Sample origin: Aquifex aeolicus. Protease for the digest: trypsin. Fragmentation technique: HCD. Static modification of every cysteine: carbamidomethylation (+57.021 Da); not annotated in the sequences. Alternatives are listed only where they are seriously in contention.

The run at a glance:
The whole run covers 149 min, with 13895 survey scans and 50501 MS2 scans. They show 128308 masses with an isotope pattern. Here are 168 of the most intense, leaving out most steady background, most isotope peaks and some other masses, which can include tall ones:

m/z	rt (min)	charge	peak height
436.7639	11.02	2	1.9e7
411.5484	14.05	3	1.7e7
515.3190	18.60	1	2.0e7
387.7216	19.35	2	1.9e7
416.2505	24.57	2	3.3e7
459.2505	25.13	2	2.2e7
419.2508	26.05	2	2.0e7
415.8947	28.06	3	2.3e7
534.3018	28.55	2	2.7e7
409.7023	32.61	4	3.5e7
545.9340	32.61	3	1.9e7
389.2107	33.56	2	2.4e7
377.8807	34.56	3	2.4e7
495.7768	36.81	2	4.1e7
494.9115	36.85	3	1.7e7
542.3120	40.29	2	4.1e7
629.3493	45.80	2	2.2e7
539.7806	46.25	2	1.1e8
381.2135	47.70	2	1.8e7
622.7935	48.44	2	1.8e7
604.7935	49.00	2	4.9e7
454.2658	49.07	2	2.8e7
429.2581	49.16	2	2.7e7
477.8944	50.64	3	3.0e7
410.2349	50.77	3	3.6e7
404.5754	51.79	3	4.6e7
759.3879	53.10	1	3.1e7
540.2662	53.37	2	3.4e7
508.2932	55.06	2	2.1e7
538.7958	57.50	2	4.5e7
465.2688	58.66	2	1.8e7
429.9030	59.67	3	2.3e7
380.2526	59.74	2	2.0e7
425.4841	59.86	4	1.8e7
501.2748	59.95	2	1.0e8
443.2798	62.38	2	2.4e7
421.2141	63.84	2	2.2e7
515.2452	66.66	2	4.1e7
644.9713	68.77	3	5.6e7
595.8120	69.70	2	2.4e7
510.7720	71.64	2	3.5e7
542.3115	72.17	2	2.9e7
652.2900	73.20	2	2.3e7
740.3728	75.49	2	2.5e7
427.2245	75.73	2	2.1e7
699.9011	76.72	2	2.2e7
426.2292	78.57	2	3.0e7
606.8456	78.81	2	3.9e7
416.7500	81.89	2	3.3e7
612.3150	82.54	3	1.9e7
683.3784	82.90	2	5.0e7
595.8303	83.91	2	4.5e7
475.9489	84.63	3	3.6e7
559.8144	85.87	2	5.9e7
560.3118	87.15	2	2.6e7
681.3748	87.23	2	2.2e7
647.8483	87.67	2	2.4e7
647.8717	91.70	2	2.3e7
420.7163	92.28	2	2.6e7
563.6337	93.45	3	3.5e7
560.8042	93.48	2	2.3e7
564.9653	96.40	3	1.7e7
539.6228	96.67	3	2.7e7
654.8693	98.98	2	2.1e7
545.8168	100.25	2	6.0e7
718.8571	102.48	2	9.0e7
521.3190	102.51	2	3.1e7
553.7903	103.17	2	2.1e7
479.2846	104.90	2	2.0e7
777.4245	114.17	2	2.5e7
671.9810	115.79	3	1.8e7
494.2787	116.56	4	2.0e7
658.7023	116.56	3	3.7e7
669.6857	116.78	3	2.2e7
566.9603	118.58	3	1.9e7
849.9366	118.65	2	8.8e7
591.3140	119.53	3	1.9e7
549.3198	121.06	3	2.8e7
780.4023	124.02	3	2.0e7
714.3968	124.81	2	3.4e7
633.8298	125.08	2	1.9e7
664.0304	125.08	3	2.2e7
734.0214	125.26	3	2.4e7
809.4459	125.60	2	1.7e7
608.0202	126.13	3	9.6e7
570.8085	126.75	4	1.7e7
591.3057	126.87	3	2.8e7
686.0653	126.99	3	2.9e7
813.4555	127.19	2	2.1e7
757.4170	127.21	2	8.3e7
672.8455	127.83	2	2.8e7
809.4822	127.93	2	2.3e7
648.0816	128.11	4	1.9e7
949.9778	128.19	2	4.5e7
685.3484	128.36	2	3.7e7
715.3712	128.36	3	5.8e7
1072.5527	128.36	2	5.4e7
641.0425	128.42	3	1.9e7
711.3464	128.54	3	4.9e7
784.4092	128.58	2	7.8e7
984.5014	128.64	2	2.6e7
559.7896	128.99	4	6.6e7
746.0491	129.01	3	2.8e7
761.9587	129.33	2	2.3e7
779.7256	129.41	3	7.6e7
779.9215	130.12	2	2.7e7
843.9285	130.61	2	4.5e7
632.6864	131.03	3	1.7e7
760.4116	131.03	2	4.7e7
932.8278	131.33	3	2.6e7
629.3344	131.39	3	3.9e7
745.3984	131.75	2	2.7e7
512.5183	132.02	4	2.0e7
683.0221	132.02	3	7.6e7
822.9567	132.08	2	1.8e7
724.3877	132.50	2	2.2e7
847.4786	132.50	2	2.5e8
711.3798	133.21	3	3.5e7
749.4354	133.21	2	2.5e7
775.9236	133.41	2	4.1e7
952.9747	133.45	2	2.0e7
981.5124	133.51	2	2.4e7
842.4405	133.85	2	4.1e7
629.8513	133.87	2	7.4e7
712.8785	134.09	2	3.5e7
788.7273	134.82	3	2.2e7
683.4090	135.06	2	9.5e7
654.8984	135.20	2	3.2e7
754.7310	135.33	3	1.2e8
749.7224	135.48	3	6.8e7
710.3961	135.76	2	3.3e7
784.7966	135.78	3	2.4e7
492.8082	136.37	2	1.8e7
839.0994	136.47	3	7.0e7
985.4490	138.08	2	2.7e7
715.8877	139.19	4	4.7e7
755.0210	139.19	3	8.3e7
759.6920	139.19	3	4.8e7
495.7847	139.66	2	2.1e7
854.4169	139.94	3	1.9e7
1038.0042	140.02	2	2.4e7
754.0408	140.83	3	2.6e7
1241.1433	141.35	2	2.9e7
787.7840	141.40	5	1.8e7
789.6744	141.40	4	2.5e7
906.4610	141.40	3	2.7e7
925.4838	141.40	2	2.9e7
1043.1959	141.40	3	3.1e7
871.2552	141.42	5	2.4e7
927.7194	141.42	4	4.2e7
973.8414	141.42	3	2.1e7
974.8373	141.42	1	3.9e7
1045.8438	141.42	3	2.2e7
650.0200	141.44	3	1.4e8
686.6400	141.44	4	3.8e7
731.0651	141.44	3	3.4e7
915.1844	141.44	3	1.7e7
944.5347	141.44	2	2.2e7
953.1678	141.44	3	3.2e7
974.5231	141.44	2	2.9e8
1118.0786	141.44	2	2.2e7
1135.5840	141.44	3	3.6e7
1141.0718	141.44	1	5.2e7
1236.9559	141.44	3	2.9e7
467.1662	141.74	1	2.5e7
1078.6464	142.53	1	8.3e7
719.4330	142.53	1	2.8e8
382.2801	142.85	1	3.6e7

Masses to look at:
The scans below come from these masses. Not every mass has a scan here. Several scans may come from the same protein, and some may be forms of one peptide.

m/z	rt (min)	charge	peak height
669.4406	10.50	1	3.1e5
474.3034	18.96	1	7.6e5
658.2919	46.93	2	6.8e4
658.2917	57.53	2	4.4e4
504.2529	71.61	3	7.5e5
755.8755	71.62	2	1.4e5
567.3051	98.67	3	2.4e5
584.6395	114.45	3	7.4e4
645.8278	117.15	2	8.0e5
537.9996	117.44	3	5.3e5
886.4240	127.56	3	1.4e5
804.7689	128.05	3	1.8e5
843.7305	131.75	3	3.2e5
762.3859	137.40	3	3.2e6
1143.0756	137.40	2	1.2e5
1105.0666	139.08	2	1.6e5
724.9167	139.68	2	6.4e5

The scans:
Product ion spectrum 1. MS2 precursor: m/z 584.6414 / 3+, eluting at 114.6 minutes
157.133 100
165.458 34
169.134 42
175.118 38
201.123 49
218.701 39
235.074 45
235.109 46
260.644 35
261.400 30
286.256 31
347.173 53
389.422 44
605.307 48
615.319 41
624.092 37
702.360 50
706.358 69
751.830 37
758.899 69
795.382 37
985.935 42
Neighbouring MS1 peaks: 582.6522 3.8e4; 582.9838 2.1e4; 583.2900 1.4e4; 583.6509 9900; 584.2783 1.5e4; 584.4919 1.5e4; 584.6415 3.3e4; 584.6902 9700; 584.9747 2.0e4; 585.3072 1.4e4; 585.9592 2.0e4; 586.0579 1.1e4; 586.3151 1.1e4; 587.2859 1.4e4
Proposed peptide: unidentified

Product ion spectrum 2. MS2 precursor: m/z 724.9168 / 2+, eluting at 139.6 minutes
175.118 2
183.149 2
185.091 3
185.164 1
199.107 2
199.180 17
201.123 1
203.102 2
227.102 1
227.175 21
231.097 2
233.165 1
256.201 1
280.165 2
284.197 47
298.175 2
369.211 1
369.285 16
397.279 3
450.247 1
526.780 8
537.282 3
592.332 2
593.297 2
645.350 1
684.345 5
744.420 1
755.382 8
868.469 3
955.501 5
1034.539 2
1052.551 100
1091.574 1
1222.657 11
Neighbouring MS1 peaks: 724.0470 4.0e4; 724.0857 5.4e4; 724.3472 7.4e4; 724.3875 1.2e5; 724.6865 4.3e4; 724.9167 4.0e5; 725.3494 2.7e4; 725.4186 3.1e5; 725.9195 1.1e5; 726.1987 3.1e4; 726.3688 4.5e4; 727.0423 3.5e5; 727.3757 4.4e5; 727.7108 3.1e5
Proposed peptide: ILGIPSIAFSAFGR
Est. probability: 0.99
Alternative assignments: none found
Peak labels:
mz,ion
175.118,y1
185.091,internal PS
199.180,a2
201.123,internal SI
227.175,b2
256.201,a3
280.165,internal IPS-H2O
284.197,b3
298.175,internal IPS
369.211,internal PSIA
369.285,a4
397.279,b4
450.247,y4
526.780,y10++
537.282,y5
684.345,y6
755.382,y7
868.469,y8
955.501,y9
1034.539,y10-H2O
1052.551,y10
1222.657,y12

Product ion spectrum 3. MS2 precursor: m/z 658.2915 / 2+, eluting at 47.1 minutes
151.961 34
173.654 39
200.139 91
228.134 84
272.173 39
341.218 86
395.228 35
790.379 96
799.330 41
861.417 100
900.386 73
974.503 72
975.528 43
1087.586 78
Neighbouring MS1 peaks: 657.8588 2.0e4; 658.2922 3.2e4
Proposed peptide: AALCTNEYM(ox)AR
Est. probability: 0.60
Alternative assignments: none found
Peak labels:
mz,ion
799.330,y6
900.386,y7

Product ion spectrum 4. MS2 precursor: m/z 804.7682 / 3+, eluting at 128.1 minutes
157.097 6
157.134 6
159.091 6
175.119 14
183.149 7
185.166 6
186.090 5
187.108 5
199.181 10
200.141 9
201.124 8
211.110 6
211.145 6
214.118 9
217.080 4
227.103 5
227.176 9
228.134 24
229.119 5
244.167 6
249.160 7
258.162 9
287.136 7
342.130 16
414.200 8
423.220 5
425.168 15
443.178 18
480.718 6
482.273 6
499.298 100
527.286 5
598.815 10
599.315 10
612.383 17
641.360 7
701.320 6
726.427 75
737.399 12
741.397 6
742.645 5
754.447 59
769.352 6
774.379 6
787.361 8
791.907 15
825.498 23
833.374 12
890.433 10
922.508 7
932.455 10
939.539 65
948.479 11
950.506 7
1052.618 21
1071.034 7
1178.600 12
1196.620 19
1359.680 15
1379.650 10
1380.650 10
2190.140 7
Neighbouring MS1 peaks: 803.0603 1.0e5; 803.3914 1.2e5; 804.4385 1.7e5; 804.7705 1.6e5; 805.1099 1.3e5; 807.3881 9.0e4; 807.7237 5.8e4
Proposed peptide: KVLNEGIPEDTYLNVNIPNLR picked at isotope +1
Est. probability: 0.99
Alternative assignments: none found
Peak labels:
mz,ion
175.119,y1
200.141,internal LN-CO
211.145,b2-NH3
214.118,internal NV
217.080,internal DT
227.103,internal PE
228.134,internal LN
342.130,internal PED
414.200,internal LNEG
443.178,internal PEDT
482.273,y4-NH3
499.298,y4
598.815,b11++
599.315,b11++ isotope
612.383,y5
641.360,b6
726.427,y6
754.447,b7
825.498,y7
922.508,y8-NH3
939.539,y8
1052.618,y9
1178.600,b11-H2O
1196.620,b11
1359.680,b12

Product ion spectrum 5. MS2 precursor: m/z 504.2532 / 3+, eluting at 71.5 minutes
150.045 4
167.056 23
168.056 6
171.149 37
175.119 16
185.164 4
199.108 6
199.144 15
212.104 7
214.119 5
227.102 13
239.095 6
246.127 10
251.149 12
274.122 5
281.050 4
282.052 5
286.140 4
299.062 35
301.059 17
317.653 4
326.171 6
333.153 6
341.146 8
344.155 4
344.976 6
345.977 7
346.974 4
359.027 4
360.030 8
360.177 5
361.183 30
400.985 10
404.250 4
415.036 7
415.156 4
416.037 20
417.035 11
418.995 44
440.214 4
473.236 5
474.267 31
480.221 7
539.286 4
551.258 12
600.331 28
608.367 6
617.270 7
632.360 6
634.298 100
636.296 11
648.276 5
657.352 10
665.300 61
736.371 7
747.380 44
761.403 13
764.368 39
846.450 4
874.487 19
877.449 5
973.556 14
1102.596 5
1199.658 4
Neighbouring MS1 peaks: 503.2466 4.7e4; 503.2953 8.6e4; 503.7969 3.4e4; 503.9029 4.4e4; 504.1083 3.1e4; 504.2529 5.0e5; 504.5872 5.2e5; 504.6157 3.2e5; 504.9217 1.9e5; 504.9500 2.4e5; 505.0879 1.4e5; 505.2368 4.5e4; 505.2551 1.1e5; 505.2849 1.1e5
Proposed peptide: LHNDANVLCLGER
Est. probability: 0.99
Alternative assignments: none found
Peak labels:
mz,ion
175.119,y1
214.119,internal NV
246.127,internal LC-CO
251.149,b2
274.122,internal LC
317.653,y5++
333.153,b6++
344.155,y3-NH3
361.183,y3
415.156,internal NDAN
474.267,y4
480.221,b4
551.258,b5
617.270,y5-NH3
634.298,y5
648.276,b6-NH3
665.300,b6
736.371,a7
747.380,y6
764.368,b7
846.450,y7
877.449,b8
Another precursor seems to contribute: VVNPEVIEEVKEK, charge 3, m/z 504.62; its peaks: b2 199.144, y3 404.250, b5 539.286, y5 632.360, y6 761.403, y7 874.487, y8 973.556, y9 1102.596, y10 1199.658

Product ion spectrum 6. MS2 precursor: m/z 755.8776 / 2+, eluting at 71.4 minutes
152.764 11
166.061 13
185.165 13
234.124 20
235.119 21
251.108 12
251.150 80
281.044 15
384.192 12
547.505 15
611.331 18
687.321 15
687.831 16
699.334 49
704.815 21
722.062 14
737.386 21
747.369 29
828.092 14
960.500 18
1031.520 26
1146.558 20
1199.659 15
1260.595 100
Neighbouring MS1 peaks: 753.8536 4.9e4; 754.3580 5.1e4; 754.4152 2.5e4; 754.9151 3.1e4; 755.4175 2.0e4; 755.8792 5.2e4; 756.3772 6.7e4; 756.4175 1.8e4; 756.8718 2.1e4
Proposed peptide: LHNDANVLCLGER
Est. probability: 0.99
Alternative assignments: none found
Peak labels:
mz,ion
251.150,b2
699.334,y12++
747.369,y6
960.500,y8
1031.520,y9
1146.558,y10
1260.595,y11

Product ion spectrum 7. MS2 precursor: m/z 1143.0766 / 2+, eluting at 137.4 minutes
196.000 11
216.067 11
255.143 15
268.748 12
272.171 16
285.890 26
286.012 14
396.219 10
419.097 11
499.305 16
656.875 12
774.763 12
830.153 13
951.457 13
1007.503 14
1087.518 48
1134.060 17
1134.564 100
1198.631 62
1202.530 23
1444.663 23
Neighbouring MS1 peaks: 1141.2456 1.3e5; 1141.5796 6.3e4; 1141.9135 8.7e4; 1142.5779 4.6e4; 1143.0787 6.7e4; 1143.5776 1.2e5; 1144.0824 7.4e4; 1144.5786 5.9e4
Proposed peptide: RLEIISEIEDEICGENIPR
Est. probability: 0.90
Alternative assignments: none found
Peak labels:
mz,ion
255.143,y2-NH3
272.171,y2
499.305,y4
1007.503,b17++
1087.518,y9
1134.060,precursor-H2O++
1134.564,precursor-NH3++
1198.631,b10
1202.530,y10
1444.663,y12

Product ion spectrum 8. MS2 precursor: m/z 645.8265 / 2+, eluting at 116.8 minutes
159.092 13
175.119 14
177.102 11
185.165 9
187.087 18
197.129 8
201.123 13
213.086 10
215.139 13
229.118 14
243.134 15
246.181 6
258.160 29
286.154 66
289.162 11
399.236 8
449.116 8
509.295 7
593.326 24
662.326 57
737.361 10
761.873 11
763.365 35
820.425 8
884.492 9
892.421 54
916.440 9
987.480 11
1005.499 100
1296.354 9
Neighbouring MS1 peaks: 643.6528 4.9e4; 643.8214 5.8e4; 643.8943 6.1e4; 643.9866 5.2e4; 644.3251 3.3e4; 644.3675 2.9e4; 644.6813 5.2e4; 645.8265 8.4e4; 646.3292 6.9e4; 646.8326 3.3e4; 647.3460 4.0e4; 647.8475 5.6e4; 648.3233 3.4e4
Proposed peptide: VWLETPFEGGR
Est. probability: 0.99
Alternative assignments: none found
Peak labels:
mz,ion
159.092,immonium W
175.119,y1
215.139,internal LE-CO
243.134,internal LE
258.160,a2
286.154,b2
289.162,y3
399.236,b3
662.326,y6
763.365,y7
892.421,y8
987.480,y9-H2O
1005.499,y9

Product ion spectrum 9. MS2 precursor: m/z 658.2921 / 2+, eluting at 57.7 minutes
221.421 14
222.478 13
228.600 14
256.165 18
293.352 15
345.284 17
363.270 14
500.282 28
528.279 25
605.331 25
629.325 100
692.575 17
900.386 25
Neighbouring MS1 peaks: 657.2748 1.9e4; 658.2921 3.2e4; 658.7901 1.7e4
Proposed peptide: AALCTNEYM(ox)AR
Est. probability: 0.60
Alternative assignments: none found
Peak labels:
mz,ion
256.165,b3
900.386,y7

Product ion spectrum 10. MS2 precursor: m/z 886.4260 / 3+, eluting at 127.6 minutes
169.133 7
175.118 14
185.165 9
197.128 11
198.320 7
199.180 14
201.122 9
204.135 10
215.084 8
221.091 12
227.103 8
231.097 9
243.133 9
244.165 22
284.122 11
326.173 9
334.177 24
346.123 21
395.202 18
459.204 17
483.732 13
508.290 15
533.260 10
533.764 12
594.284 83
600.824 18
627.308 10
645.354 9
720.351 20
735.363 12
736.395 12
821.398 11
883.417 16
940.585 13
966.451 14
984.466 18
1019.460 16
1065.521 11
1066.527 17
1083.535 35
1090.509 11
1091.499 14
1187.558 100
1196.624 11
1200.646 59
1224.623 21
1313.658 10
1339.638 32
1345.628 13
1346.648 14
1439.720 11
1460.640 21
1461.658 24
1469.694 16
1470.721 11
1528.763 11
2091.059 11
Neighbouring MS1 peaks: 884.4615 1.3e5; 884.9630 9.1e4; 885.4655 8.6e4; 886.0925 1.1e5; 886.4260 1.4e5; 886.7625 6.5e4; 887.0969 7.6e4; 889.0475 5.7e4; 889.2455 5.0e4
Proposed peptide: KIDTDFYTVIDGTPADCVHLGYR picked at isotope +1
Est. probability: 0.99
Alternative assignments: none found
Peak labels:
mz,ion
175.118,y1
201.122,internal TV
221.091,internal GY
284.122,internal PAD
334.177,internal LGY
395.202,y3
483.732,b8-H2O++
508.290,y4
533.260,b9-H2O++
533.764,b9-NH3++
594.284,y10++
645.354,y5
720.351,b6
735.363,b13++
883.417,b7
966.451,b8-H2O
984.466,b8
1019.460,y8
1065.521,b9-H2O
1066.527,b9-NH3
1083.535,b9
1090.509,y9
1091.499,y19-NH3++
1187.558,y10
1196.624,b10
1345.628,y12
1460.640,y13
1469.694,b13

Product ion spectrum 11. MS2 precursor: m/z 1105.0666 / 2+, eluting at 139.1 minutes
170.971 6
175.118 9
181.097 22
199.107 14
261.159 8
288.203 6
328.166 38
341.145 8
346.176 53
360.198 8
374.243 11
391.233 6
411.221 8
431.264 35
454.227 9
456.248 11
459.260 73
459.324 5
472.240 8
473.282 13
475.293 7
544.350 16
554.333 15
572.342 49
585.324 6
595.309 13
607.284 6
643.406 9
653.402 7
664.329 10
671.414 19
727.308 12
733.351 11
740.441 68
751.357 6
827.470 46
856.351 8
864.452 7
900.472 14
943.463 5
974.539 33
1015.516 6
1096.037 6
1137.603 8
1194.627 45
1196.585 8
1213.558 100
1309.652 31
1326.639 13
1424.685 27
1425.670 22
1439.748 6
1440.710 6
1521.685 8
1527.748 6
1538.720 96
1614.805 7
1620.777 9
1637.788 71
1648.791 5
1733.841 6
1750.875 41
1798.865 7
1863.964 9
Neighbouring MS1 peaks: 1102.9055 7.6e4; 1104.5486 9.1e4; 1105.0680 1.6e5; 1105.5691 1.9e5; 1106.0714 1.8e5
Proposed peptide: PTFLLVNDDGYFSPGINALR
Est. probability: 0.99
Alternative assignments: none found
Peak labels:
mz,ion
175.118,y1
181.097,b2-H2O
199.107,b2
261.159,internal FL
288.203,y2
328.166,b3-H2O
346.176,b3
374.243,internal FLL
431.264,a4
459.260,b4
473.282,y4
475.293,internal TFLL
544.350,a5
554.333,b5-H2O
572.342,b5
653.402,b6-H2O
671.414,b6
740.441,y7
827.470,y8
974.539,y9
1015.516,b9
1137.603,y10
1194.627,y11
1309.652,y12
1424.685,y13
1521.685,y14-NH3
1538.720,y14
1620.777,y15-NH3
1637.788,y15
1733.841,y16-NH3
1750.875,y16
1863.964,y17

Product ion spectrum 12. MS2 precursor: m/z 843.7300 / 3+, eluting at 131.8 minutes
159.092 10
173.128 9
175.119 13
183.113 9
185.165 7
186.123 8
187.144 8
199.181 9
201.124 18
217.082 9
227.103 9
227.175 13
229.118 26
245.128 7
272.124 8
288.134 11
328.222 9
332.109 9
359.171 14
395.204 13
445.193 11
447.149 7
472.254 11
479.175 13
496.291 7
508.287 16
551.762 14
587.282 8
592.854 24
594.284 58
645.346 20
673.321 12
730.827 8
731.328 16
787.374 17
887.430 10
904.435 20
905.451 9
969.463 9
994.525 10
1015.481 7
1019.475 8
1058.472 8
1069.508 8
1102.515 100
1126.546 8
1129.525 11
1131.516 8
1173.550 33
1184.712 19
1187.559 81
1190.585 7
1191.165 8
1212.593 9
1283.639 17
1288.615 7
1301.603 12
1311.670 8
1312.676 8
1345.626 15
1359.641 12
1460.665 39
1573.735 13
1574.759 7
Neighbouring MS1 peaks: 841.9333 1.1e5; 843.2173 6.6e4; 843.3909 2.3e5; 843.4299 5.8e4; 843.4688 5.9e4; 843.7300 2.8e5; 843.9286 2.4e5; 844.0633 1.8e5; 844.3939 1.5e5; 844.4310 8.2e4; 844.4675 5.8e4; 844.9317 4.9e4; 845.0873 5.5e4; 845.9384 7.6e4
Proposed peptide: IDTDFYTVIDGTPADCVHLGYR picked at isotope +1
Est. probability: 0.99
Alternative assignments: none found
Peak labels:
mz,ion
175.119,y1
201.124,a2
217.082,internal DT
229.118,b2
332.109,internal DTD
395.204,y3
445.193,b4
479.175,internal DTDF
508.287,y4
594.284,y10++
645.346,y5
673.321,y12++
730.827,y13++
731.328,y13++ isotope
787.374,y14++
887.430,y16++
904.435,y7
1019.475,y8
1058.472,b19-H2O++
1187.559,y10
1288.615,y11
1345.626,y12
1460.665,y13
1573.735,y14

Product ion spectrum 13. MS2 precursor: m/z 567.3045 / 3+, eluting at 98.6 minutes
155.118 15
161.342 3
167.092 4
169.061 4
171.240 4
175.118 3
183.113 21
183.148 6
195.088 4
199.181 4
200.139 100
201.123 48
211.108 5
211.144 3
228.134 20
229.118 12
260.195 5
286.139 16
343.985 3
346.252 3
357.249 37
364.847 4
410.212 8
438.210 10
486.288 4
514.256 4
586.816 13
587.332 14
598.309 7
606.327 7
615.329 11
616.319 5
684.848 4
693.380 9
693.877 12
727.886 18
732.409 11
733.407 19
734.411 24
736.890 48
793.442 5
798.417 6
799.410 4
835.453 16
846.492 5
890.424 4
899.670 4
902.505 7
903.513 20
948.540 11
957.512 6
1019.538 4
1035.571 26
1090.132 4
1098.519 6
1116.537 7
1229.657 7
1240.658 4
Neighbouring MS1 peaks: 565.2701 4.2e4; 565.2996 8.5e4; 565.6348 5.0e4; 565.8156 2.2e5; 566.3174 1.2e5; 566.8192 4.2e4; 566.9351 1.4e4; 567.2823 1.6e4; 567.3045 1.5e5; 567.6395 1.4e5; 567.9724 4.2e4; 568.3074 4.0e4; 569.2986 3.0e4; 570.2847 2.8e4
Proposed peptide: NLSGVGHSLTFTEPLK
Est. probability: 0.99
Alternative assignments: none found
Peak labels:
mz,ion
167.092,internal GH-CO
183.113,internal LS-H2O
183.148,internal PL-CO
195.088,internal GH
200.139,a2
201.123,internal LS
211.108,b2-NH3
211.144,internal PL
228.134,b2
260.195,y2
357.249,y3
486.288,y4
586.816,y10++
587.332,y5
606.327,y11-H2O++
615.329,y11++
693.380,y13++
693.877,y13++ isotope
727.886,y14-H2O++
734.411,y6
736.890,y14++
793.442,y15++
835.453,y7
948.540,y8
1035.571,y9
1229.657,y11

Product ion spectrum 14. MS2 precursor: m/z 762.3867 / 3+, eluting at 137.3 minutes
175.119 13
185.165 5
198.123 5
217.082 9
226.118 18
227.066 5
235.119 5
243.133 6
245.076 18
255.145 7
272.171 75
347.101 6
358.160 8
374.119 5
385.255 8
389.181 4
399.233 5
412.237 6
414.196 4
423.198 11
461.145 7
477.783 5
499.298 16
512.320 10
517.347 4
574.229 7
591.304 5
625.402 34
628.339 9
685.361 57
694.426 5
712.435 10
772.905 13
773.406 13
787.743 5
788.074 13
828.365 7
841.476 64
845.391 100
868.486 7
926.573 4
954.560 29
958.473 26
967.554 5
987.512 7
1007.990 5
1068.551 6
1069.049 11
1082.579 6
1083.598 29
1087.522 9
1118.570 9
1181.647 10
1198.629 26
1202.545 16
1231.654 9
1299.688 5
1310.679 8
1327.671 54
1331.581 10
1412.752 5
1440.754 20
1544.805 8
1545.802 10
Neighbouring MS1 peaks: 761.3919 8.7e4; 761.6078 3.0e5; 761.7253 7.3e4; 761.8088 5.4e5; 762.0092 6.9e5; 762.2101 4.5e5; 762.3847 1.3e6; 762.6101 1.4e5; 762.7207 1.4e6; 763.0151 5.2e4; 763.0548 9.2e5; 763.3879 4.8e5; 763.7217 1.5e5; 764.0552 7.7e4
The same neutral mass as scan 7, at another charge and at about the same time. The peaks in common include that scan's b10, y2, y4, y9 and y10.
Proposed peptide: RLEIISEIEDEICGENIPR
Est. probability: 0.99
Alternative assignments: none found
Peak labels:
mz,ion
175.119,y1
217.082,internal SE
227.066,internal ED-H2O
243.133,internal LE
245.076,internal ED
255.145,y2-NH3
272.171,y2
347.101,internal CGE
358.160,internal IED
374.119,internal EDE
385.255,y3
399.233,b3
412.237,b7-H2O++
414.196,y7-H2O++
423.198,y7++
461.145,internal CGEN
477.783,b8++
499.298,y4
512.320,b4
591.304,b10-NH3++
625.402,b5
628.339,y5
685.361,y6
694.426,b6-H2O
712.435,b6
828.365,y7-NH3
841.476,b7
845.391,y7
954.560,b8
958.473,y8
1083.598,b9
1087.522,y9
1198.629,b10
1202.545,y10
1327.671,b11
1331.581,y11
1412.752,a12
1440.754,b12

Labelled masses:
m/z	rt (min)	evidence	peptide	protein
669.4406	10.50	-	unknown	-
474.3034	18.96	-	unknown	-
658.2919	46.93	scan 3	AALCTNEYM(ox)AR (uncertain)	rpiB, if the peptide is right
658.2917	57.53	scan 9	AALCTNEYM(ox)AR (uncertain)	rpiB, if the peptide is right
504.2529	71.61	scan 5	LHNDANVLCLGER	rpiB
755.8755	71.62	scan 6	LHNDANVLCLGER	rpiB
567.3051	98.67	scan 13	NLSGVGHSLTFTEPLK	surE
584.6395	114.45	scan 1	unknown	-
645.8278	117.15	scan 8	VWLETPFEGGR	rpiB
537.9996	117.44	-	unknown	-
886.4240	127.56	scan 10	KIDTDFYTVIDGTPADCVHLGYR picked at isotope +1	surE
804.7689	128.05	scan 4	KVLNEGIPEDTYLNVNIPNLR picked at isotope +1	surE
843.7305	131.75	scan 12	IDTDFYTVIDGTPADCVHLGYR picked at isotope +1	surE
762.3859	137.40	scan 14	RLEIISEIEDEICGENIPR	rpiB
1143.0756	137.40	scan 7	RLEIISEIEDEICGENIPR	rpiB
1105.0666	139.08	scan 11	PTFLLVNDDGYFSPGINALR	surE
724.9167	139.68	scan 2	ILGIPSIAFSAFGR	surE

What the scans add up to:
- Scans 2, 4, 10, 11, 12 and 13: 6 peptides of 5'-nucleotidase SurE (surE, O67004). These scans cover residues 2-21, 38-53, 56-78, 117-130 and 148-168 of its 251 residues.
- Scans 5, 6, 7, 8 and 14: 3 peptides of Ribose 5-phosphate isomerase B (rpiB, O67211). These scans cover residues 97-109, 122-132 and 136-154 of its 154 residues. Scans 3 and 9 may belong here too.